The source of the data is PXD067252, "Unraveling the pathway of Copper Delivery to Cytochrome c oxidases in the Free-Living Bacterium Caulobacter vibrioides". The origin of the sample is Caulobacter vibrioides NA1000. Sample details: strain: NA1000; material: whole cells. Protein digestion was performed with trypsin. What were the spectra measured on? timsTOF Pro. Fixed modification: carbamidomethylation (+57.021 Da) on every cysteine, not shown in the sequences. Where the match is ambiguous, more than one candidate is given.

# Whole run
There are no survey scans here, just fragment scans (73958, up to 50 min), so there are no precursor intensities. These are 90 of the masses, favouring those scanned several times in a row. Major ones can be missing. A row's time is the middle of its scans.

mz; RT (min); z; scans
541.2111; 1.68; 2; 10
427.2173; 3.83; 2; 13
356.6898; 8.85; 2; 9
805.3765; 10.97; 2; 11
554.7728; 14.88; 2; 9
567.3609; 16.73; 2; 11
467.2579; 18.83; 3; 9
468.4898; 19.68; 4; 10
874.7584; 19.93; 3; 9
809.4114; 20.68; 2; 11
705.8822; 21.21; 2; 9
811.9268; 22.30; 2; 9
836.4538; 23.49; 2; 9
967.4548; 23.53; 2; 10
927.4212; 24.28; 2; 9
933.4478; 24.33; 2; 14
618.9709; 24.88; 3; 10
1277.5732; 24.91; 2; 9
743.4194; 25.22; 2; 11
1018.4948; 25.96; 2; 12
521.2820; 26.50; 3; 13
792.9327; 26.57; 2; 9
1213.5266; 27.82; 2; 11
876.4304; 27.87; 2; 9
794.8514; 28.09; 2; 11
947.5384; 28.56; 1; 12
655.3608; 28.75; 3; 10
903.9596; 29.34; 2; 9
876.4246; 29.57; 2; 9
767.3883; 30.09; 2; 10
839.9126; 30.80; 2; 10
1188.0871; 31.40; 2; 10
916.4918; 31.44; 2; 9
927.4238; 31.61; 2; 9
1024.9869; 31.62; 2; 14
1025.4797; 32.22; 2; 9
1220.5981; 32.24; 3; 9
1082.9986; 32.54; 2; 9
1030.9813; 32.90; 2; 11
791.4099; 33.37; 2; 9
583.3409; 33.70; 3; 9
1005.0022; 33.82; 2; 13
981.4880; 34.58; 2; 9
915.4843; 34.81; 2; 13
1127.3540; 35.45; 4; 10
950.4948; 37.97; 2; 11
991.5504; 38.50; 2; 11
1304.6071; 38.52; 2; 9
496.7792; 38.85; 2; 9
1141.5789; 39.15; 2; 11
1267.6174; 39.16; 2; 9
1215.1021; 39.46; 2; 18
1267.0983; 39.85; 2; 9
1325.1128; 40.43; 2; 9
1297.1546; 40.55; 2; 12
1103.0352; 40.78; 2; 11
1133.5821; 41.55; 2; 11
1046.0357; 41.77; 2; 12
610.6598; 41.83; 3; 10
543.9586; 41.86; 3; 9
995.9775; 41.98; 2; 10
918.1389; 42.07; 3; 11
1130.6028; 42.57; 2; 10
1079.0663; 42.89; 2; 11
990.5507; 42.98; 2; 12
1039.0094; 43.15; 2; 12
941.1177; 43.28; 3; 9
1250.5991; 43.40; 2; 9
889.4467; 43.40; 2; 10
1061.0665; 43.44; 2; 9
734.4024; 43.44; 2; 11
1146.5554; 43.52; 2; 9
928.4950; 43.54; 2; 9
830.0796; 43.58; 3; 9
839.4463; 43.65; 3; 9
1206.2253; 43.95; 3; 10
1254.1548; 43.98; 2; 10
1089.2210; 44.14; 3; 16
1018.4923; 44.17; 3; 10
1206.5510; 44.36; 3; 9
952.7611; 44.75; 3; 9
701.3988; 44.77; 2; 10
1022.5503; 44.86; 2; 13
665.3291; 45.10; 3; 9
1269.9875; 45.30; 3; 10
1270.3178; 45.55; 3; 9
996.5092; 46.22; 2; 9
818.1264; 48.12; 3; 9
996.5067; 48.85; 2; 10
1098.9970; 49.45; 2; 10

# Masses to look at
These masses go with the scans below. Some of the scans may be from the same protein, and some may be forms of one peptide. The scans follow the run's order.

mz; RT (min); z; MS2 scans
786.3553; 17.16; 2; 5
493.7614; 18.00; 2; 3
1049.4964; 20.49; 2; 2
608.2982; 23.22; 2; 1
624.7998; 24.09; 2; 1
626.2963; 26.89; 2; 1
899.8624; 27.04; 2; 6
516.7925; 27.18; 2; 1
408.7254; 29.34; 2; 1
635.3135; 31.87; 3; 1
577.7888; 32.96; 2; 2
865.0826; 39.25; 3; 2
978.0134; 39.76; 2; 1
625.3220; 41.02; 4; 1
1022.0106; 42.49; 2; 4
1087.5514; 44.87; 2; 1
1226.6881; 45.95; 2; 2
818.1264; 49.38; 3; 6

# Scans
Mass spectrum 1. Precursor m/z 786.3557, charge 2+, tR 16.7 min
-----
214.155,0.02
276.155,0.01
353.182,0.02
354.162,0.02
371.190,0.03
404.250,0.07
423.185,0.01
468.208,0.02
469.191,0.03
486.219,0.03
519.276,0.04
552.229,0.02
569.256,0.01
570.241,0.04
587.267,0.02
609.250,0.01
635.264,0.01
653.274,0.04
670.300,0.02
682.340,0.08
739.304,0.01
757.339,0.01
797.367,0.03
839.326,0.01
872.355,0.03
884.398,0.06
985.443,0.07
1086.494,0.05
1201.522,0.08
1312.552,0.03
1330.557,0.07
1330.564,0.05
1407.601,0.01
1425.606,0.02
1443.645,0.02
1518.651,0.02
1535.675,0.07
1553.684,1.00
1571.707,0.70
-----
Annotated peaks: y2 +EK 276.155, y3 +K 404.250, y4 +D 519.276, y5 +Y 682.340, y6 +D 797.367, y7 +S 884.398, y8 +T 985.443, y9 +T 1086.494, y10 +D 1201.522, y11 +E 1330.564, y12 +I 1443.645, b3 +QIE 371.190, b4 +D 486.219, b5 +T 587.267, b12 1425.606, y11-H2O 1312.552, b3-H2O 353.182, b3-NH3 354.162, b4-H2O 468.208, b4-NH3 469.191, b5-H2O 569.256, b5-NH3 570.241, b6-H2O 670.300, b7-H2O 757.339, b8-H2O 872.355, b12-H2O 1407.601, a2 214.155, parent 1571.707
Candidate: QIEDTTSDYDKEK, 99%
Protein: Chaperonin GroEL (groEL, B8H163)

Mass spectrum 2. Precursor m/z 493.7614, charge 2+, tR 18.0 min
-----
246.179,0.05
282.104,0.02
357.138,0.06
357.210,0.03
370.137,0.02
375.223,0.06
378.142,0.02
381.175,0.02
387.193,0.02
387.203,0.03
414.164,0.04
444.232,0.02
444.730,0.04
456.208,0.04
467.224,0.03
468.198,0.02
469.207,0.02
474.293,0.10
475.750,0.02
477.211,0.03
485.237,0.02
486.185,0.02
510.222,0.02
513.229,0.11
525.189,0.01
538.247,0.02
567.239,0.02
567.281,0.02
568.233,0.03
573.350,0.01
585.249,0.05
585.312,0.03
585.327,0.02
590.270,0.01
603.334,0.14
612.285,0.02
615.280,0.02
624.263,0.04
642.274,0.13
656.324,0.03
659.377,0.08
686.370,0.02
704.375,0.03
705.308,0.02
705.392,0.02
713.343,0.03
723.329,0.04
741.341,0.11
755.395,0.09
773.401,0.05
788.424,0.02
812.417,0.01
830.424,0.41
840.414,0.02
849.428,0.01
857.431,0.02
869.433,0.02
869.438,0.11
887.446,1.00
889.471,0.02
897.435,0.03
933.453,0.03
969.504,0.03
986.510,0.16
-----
Annotated peaks: y2 +VK 246.179, y3 +E 375.223, y4 +V 474.293, y5 +E 603.334, y6 +T 704.375, y7 +S[Dehydrated] 773.401, y7^2 387.203, y8 +G 830.424, y9 +G 887.446, y9^2 444.232, b6 513.229, b8 +VE 741.341, b9 +V 840.414, y3-H2O 357.210, y5-H2O 585.327, y6-H2O 686.370, y7-H2O 755.395, y8-H2O 812.417, y9-H2O 869.438, b8-H2O 723.329, a6 485.237, a8 713.343, parent 986.510, internal-GS[Dehydrated]TE 357.138
Candidate: VGGS[Dehydrated]TEVEVK, 60% / VGGST[Dehydrated]EVEVK, 30%
Protein: Chaperonin GroEL (groEL, B8H163)

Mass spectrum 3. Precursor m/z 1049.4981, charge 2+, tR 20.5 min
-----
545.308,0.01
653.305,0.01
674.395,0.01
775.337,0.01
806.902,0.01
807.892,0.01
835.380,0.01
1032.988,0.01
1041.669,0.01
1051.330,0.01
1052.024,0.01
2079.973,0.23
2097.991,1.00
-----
Annotated peaks: y4 545.308, y13^2 806.902, b7 775.337, parent 2097.991
Candidate: QIEDTTSDYDKEKLQER, 60%
Protein: Chaperonin GroEL (groEL, B8H163), if the peptide is right

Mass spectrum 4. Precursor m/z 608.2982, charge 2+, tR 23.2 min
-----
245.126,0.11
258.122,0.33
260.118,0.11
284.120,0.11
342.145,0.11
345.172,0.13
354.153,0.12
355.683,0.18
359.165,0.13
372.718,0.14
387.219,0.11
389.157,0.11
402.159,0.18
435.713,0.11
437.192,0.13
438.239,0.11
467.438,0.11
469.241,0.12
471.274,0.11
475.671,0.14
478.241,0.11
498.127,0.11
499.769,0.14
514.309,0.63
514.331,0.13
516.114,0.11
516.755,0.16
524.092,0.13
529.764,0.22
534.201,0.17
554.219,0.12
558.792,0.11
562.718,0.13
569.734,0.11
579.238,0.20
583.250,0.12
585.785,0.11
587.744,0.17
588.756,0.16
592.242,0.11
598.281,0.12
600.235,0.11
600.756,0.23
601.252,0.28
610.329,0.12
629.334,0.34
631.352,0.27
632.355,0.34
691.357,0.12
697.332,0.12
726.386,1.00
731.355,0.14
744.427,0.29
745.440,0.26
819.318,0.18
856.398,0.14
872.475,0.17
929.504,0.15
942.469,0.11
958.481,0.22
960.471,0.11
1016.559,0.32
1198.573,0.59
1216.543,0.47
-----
Annotated peaks: y4 514.309, y5 +D 629.334, y6 +P 726.386, y8 +TM 958.481, b2 +WA 258.122, b3 +T 359.165
Candidate: WATMPDPNRK, 99%
Protein: DUF4350 domain-containing protein (CCNA_00600, A0A0H3C665)

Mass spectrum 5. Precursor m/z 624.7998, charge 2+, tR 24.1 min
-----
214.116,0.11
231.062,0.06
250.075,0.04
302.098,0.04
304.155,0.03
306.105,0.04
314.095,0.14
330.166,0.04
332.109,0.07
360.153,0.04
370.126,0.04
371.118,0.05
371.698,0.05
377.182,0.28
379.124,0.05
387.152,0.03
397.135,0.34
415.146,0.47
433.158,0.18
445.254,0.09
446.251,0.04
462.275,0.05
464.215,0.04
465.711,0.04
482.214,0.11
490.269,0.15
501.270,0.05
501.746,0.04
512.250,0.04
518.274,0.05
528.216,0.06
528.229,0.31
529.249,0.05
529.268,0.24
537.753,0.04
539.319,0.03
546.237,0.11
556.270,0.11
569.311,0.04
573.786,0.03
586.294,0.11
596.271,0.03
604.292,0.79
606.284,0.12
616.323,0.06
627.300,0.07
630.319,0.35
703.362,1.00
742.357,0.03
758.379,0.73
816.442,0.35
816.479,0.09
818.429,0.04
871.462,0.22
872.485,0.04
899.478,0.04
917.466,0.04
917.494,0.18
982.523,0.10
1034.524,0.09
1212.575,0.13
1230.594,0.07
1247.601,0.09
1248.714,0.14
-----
Annotated peaks: y6 604.292, y7 +V 703.362, y8 +I 816.442, y9 +T 917.494, b2 +DD 231.062, b3 +T 332.109, b4 +T 433.158, b5 +I 546.237, y9-H2O 899.478, b3-H2O 314.095, b4-H2O 415.146, b5-H2O 528.229, b6-H2O 627.300
Candidate: DDTTIVDGVGEK, 90%
Protein: Chaperonin GroEL (groEL, B8H163)

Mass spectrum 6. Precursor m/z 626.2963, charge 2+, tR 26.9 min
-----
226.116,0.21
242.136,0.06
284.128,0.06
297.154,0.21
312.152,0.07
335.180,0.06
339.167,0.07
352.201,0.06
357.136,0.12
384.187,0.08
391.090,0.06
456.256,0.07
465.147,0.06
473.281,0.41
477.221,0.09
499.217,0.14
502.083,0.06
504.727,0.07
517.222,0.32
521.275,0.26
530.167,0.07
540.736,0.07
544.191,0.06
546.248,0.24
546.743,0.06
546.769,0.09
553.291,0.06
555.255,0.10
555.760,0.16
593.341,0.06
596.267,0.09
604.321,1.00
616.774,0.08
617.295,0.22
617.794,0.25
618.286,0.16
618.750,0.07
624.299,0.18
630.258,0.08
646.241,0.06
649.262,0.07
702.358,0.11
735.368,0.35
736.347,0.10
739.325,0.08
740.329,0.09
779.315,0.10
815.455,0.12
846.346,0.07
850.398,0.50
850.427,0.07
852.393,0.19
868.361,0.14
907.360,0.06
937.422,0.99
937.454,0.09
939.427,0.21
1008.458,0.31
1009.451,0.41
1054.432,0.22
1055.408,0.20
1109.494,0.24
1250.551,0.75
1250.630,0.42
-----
Annotated peaks: y4 473.281, y5 +M 604.321, y6 +M 735.368, y7 +D 850.398, y8 +S 937.422, y9 +A 1008.458, y9^2 504.727, y10 +T 1109.494, y10^2 555.255, b6 517.222, b8 +MM 779.315, b9 +Q 907.360, y4-NH3 456.256, y10-H2O^2 546.248, y10-NH3^2 546.743, b3-H2O 226.116, b4-H2O 297.154, b5-H2O 384.187, b6-H2O 499.217, b7-H2O 630.258, parent-H2O^2 617.295, internal-SDMM 465.147, parent-H2O^2 isotope 617.794
Candidate: AATASDMMQVAR, 99%
Protein: DUF4350 domain-containing protein (CCNA_00600, A0A0H3C665)

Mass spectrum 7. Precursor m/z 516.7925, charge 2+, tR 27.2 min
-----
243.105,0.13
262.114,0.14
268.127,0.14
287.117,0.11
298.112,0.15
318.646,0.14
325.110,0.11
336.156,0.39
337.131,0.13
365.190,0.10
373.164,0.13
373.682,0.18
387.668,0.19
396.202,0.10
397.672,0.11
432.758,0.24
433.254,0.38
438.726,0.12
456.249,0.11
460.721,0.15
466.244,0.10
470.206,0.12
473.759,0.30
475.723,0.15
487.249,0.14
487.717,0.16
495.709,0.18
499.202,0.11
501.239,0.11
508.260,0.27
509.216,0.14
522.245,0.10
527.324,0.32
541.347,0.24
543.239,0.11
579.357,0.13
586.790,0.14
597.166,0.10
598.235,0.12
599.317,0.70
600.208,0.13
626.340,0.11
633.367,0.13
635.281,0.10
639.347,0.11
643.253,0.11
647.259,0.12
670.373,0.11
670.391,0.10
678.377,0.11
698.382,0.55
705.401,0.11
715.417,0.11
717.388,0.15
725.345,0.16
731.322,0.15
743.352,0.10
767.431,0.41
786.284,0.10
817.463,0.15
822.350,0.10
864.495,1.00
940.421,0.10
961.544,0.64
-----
Annotated peaks: y5 541.347, y6 +E 670.391, y7 +P 767.431, y8 +P 864.495, y8^2 432.758, y9 +P 961.544
Candidate: APPPEVGPLR, 99%
Protein: DUF4350 domain-containing protein (CCNA_00600, A0A0H3C665)

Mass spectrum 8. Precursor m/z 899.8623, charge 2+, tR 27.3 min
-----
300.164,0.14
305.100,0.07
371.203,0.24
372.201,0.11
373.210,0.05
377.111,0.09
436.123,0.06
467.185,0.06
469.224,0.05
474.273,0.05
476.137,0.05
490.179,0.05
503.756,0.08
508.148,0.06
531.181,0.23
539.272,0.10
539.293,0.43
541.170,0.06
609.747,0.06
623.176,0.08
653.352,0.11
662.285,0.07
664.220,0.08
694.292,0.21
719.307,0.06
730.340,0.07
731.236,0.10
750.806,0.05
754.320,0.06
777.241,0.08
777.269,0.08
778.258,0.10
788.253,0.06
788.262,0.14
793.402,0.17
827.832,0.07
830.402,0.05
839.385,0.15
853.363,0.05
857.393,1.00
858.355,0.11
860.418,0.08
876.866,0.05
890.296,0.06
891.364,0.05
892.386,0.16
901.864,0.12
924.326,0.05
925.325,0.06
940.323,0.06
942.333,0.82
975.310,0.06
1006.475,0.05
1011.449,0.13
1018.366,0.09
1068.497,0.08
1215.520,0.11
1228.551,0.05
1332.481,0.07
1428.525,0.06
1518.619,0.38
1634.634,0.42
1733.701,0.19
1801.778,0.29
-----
Annotated peaks: y6 731.236, y7 +G 788.262, y9 +PG 942.333, y15 1428.525, b4 300.164, b5 +A 371.203, b7 +PA 539.293, b11 857.393, b13 +PG 1011.449, b14 +G 1068.497, b15 +M[Oxidation] 1215.520, b17^2 +GD 694.292, b18 +M 1518.619, y9-H2O 924.326, b11-H2O 839.385, b18-H2O^2 750.806, parent-NH3^2 891.364, internal-GM[Oxidation]GD 377.111, y9-H2O isotope 925.325
Candidate: KGGGAPAGGGM[Oxidation]PGGM[Oxidation]GDMDF, 90%
Protein: Chaperonin GroEL (groEL, B8H163)

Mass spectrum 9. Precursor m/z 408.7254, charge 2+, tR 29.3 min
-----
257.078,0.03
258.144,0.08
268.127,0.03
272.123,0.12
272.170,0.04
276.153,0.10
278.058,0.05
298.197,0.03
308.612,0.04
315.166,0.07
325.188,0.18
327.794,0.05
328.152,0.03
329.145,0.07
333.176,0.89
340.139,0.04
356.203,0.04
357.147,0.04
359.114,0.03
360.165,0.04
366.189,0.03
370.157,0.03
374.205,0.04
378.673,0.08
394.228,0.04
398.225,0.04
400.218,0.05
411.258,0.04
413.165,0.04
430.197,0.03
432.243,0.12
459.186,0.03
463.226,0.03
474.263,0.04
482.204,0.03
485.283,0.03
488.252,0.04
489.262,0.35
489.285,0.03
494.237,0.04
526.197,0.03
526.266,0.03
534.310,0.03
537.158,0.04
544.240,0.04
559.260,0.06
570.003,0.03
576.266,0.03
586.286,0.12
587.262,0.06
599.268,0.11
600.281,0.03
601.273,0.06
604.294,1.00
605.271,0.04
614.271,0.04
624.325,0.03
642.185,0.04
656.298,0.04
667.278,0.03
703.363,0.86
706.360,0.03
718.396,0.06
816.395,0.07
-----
Annotated peaks: y2 +EK 276.153, y3 +G 333.176, y4 +V 432.243, y5 +G 489.262, y6 +D 604.294, y7 +V 703.363, y2-H2O 258.144, y3-H2O 315.166, y6-H2O 586.286, y6-NH3 587.262, parent-NH3^2 400.218, internal-VDG 272.123, internal-DGVG 329.145
Candidate: IVDGVGEK, 99%
Protein: Chaperonin GroEL (groEL, B8H163)

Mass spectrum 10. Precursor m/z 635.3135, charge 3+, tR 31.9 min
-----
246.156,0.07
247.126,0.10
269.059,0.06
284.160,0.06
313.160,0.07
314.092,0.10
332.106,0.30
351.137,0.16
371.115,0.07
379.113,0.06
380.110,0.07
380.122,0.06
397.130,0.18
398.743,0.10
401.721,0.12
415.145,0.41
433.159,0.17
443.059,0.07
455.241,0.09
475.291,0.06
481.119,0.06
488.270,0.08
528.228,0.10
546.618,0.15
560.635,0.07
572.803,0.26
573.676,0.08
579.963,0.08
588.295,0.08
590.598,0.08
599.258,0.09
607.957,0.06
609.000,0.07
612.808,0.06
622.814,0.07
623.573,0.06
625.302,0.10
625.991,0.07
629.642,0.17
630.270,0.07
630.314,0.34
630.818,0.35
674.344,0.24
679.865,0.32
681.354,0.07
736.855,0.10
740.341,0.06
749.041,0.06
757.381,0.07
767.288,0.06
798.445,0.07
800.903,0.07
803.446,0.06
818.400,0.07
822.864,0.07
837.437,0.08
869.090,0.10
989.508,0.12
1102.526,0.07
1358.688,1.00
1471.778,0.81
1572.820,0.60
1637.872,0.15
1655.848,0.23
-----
Against scan 5, the neutral mass is about 655.33 Da heavier. Recurring here: scan 5's b3 and b4. Shifted by that mass: scan 5's y7 to 1358.688 (y13 here), y8 to 1471.778 (y14 here), y9 to 1572.820 (y15 here).
Annotated peaks: y2 +AR 246.156, y6 674.344, y7^2 +K 401.721, y11^2 572.803, y12^2 +D 630.314, y13 +V 1358.688, y14 +I 1471.778, y15 +T 1572.820, y16^2 +T 837.437, b3 +DDT 332.106, b4 +T 433.159, y16-H2O 1655.848, b3-H2O 314.092, b4-H2O 415.145, b5-H2O 528.228, parent-NH3^3 629.642, y12^2 isotope 630.818
Candidate: DDTTIVDGVGEKADIEAR, 99%
Protein: Chaperonin GroEL (groEL, B8H163)

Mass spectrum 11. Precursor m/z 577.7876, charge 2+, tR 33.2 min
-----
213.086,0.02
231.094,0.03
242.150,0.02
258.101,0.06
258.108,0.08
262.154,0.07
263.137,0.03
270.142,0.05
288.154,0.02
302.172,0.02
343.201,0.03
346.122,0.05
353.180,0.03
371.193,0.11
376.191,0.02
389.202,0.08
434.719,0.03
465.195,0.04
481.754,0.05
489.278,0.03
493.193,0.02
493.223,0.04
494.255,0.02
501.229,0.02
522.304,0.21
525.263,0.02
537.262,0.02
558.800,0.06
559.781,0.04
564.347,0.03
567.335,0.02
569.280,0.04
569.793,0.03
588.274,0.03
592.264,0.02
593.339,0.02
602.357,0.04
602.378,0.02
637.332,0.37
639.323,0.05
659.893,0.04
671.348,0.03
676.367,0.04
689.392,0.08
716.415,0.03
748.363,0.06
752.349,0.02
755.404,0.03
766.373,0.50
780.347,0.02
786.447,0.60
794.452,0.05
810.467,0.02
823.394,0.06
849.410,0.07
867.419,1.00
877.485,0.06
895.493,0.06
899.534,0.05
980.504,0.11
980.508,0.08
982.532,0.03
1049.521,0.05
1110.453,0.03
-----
Annotated peaks: -
Candidate: unknown

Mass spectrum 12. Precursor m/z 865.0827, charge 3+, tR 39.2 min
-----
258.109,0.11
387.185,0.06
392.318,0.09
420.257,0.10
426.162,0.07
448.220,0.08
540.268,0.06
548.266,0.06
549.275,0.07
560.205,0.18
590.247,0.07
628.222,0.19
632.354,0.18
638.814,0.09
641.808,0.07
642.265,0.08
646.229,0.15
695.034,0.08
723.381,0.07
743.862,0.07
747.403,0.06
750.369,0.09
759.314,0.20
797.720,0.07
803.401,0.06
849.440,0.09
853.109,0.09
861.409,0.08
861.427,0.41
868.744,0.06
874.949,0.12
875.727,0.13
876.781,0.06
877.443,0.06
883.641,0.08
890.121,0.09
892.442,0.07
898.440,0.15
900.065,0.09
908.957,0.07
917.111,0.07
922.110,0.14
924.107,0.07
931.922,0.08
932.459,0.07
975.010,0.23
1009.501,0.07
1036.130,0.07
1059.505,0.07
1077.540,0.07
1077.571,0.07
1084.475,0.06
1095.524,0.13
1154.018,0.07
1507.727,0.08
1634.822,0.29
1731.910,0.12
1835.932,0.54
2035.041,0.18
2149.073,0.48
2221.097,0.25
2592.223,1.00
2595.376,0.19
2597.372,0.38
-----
Annotated peaks: y5 632.354, y7 +DN 861.427, y8 +A 932.459, y9 +Y 1095.524, y9^2 548.266, y14 1634.822, y18 2035.041, y20 +AD 2221.097, b3 +GEA 258.109, b7 646.229, b8 +L 759.314, y16-H2O^2 908.957, y18-NH3^2 1009.501, b5-H2O 426.162, b7-H2O 628.222, internal-ADSL 387.185
Candidate: GEADADSLSLKPAGWYADNNVMLR, 90%
Protein: Phenylpropionate dioxygenase ferredoxin reductase subunit (CCNA_03640, A0A0H3CFH7)

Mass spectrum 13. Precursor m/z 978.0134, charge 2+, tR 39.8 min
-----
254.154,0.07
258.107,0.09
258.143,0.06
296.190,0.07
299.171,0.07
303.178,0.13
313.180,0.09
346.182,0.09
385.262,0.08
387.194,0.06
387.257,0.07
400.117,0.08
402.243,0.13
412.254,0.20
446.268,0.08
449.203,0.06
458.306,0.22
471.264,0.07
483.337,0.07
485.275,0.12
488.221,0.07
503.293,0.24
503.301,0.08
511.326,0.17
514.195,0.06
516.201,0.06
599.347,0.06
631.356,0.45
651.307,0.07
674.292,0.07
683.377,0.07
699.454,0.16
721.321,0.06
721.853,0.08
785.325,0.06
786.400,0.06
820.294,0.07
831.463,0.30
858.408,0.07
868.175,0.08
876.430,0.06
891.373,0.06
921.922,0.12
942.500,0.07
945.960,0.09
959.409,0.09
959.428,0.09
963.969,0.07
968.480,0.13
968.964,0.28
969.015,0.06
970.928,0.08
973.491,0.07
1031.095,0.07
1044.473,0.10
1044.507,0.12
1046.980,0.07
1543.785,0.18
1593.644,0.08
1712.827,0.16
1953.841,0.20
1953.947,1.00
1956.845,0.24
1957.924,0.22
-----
Annotated peaks: y4 458.306, y7 +AGI 699.454, y15 1543.785, y19^2 942.500, b5 412.254, b6 +V 511.326, b8 +GD 683.377, parent-H2O^2 969.015
Candidate: ALAGVVGDNDDQTAGIAIVR, 90%
Protein: Chaperonin GroEL (groEL, B8H163)
Likely interfering peptide: AMGLDDDLGAYSLQTVGAR [z=2] - y3 303.178, b5 488.221, y5 503.293, y6 631.356

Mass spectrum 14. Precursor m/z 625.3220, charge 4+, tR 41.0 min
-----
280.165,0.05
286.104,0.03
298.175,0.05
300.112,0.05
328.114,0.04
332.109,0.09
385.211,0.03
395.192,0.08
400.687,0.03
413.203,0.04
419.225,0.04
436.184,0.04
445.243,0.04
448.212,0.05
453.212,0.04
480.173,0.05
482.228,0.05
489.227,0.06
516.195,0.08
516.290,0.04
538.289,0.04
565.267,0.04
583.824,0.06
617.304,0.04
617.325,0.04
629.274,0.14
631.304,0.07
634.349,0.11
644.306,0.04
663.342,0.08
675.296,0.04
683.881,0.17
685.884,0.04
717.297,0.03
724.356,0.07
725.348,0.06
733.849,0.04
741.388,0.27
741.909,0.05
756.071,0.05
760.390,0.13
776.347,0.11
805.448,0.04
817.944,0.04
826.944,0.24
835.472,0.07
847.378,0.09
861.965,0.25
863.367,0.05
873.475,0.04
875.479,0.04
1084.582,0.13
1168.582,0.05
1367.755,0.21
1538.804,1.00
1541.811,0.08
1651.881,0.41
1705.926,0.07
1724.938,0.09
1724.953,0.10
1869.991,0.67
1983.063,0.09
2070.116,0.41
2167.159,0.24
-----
Annotated peaks: y3 +YDR 453.212, y5 +PL 663.342, y7 +PL 873.475, y9^2 +HR 583.824, y10^2 +T 634.349, y11^2 +V 683.881, y12^2 +D 741.388, y13 +G 1538.804, y14 +I 1651.881, y15^2 +A 861.965, y16 +F 1869.991, y17 +I 1983.063, y18 +S 2070.116, y19 +P 2167.159, b3 +TDD 332.109, b5 +PS 516.195, b6 +I 629.274, b7 +F 776.347, b8 +A 847.378, y3-NH3 436.184, y14-NH3^2 817.944, y15-NH3 1705.926, internal-PSI-H2O 280.165, internal-PSI 298.175, internal-DDP 328.114, internal-DPSI 413.203, internal-SIFA 419.225, internal-PSIF 445.243
Candidate: TDDPSIFAIGDVTHRPLPLYDR, 98%
Protein: Phenylpropionate dioxygenase ferredoxin reductase subunit (CCNA_03640, A0A0H3CFH7)

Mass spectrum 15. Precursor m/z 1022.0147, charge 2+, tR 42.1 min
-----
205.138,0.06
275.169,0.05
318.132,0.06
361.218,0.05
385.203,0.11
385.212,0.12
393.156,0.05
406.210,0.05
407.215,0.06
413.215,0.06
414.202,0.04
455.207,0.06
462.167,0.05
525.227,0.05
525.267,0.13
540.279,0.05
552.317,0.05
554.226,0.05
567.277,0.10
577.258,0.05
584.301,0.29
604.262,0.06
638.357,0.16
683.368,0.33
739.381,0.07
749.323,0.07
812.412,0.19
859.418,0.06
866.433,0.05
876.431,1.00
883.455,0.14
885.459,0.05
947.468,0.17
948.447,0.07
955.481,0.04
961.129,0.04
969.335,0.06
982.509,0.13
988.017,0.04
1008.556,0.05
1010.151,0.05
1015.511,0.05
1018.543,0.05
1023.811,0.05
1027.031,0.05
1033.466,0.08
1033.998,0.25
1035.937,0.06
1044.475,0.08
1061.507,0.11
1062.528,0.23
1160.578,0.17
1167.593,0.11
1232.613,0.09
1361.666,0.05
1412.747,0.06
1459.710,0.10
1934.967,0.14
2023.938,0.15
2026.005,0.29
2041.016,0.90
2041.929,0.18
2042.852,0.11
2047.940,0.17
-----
Annotated peaks: y3 +AGK 275.169, y4 +M 406.210, y8 876.431, y9 +A 947.468, y10 +N 1061.507, y11 +V 1160.578, y14 +VEA 1459.710, b4 385.212, b6 +QA 584.301, b7 +V 683.368, b8 +E 812.412, b9 +A 883.455, b10 +V 982.509, b12 +NA 1167.593, y8-NH3 859.418, y10-NH3 1044.475, b6-NH3 567.277, b9-NH3 866.433
Candidate: GDLVQAVEAVNAPPEFMAGK, 99%
Protein: Phenylpropionate dioxygenase ferredoxin reductase subunit (CCNA_03640, A0A0H3CFH7)

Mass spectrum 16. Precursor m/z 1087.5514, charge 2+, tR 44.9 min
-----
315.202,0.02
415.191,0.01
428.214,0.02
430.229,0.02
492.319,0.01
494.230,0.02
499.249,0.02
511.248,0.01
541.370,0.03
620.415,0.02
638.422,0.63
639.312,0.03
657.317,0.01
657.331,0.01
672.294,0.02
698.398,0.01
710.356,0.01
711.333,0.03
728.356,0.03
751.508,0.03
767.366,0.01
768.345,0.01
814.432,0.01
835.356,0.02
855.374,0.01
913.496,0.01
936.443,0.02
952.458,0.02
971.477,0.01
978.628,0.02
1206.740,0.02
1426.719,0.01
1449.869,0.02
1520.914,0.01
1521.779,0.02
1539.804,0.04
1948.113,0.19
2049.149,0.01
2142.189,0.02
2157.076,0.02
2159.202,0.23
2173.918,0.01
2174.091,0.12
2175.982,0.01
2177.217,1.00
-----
Annotated peaks: y3 +PAK 315.202, y4 +D 430.229, y8 814.432, y9 +V 913.496, b4 415.191, b6 +EQ 672.294, b7 +Y 835.356, parent 2174.091
Candidate: NAQTEQYVDLVVDGVIDPAK, 90%
Protein: Chaperonin GroEL (groEL, B8H163)

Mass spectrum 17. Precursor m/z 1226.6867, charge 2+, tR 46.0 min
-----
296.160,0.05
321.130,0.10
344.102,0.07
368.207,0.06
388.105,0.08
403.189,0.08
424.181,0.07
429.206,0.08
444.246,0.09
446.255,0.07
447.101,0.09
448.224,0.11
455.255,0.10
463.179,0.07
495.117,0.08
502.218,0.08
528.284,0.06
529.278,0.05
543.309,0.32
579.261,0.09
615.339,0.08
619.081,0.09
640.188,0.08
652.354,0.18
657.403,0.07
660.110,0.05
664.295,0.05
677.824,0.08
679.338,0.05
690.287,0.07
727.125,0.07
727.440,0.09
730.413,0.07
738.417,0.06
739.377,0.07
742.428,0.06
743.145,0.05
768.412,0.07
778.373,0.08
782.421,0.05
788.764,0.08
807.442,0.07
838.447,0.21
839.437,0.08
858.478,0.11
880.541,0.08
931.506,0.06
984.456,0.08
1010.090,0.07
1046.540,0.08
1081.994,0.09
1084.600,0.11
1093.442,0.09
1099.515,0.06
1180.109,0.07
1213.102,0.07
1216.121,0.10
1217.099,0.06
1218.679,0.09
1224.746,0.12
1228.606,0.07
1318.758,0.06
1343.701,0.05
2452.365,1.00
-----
Annotated peaks: y4 444.246, y5 +V 543.309, y7 +AI 727.440, b5 528.284, b7-H2O 652.354, b8-H2O 739.377, b9-H2O 838.447, b9-NH3 839.437, parent 2452.365
Candidate: TALQNAASVAGLLITTEAAIVEAPK, 60%
Protein: Chaperonin GroEL (groEL, B8H163), if the peptide is right

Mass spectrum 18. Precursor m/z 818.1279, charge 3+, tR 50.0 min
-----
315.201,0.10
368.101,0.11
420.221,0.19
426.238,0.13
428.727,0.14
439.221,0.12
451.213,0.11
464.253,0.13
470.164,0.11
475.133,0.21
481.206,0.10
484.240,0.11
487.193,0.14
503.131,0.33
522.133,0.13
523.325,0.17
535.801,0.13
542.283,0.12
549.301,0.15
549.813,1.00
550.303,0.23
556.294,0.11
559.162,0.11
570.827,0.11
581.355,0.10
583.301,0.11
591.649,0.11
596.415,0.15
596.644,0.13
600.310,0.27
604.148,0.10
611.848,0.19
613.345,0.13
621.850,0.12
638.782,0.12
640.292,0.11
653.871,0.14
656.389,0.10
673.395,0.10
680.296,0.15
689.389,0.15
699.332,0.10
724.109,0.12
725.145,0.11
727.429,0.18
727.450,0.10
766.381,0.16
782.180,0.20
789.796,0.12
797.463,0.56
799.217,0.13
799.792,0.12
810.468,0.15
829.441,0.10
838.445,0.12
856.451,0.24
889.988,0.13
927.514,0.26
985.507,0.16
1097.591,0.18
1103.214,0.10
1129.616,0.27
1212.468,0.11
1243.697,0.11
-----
Annotated peaks: y3 +APK 315.201, y6 +IVE 656.389, y7 +A 727.429, y9 +EA 927.514, y9^2 464.253, y11 +TT 1129.616, y12^2 +I 621.850, b9 856.451, b12 +AGL 1097.591, y4-H2O 426.238, y11-H2O^2 556.294, y12-NH3^2 613.345, b9-H2O 838.445
Candidate: TALQNAASVAGLLITTEAAIVEAPK, 90%
Protein: Chaperonin GroEL (groEL, B8H163)

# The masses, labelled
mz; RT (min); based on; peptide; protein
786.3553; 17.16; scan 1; QIEDTTSDYDKEK; groEL
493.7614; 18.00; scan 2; VGGS[Dehydrated]TEVEVK (site uncertain); groEL
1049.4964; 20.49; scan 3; QIEDTTSDYDKEKLQER (uncertain); groEL, if the peptide is right
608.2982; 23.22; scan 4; WATMPDPNRK; DUF4350 domain-containing protein (A0A0H3C665)
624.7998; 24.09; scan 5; DDTTIVDGVGEK; groEL
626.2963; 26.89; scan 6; AATASDMMQVAR; DUF4350 domain-containing protein (A0A0H3C665)
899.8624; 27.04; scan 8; KGGGAPAGGGM[Oxidation]PGGM[Oxidation]GDMDF; groEL
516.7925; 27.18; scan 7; APPPEVGPLR; DUF4350 domain-containing protein (A0A0H3C665)
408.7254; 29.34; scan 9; IVDGVGEK; groEL
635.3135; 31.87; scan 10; DDTTIVDGVGEKADIEAR; groEL
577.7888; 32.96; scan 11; unknown; -
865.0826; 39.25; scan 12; GEADADSLSLKPAGWYADNNVMLR; Phenylpropionate dioxygenase ferredoxin reductase subunit (A0A0H3CFH7)
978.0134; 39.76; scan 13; ALAGVVGDNDDQTAGIAIVR; groEL
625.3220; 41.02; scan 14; TDDPSIFAIGDVTHRPLPLYDR; Phenylpropionate dioxygenase ferredoxin reductase subunit (A0A0H3CFH7)
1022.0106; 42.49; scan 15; GDLVQAVEAVNAPPEFMAGK; Phenylpropionate dioxygenase ferredoxin reductase subunit (A0A0H3CFH7)
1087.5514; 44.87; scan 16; NAQTEQYVDLVVDGVIDPAK; groEL
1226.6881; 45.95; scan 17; TALQNAASVAGLLITTEAAIVEAPK (uncertain); groEL, if the peptide is right
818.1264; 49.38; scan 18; TALQNAASVAGLLITTEAAIVEAPK; groEL

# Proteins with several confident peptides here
- Scans 1, 2, 5, 8, 9, 10, 13, 16 and 18: 9 peptides of Chaperonin GroEL (groEL, B8H163). These scans cover residues 328-345, 352-364, 381-390, 425-444, 480-499 and 503-547 of its 547 residues. Scans 3 and 17 may belong here too.
- Scans 4, 6 and 7: 3 peptides of DUF4350 domain-containing protein (CCNA_00600, A0A0H3C665). These scans cover residues 119-128, 158-167 and 384-395 of its 409 residues.
- Scans 12, 14 and 15: 3 peptides of Phenylpropionate dioxygenase ferredoxin reductase subunit (CCNA_03640, A0A0H3CFH7). These scans cover residues 59-82, 273-294 and 367-386 of its 412 residues.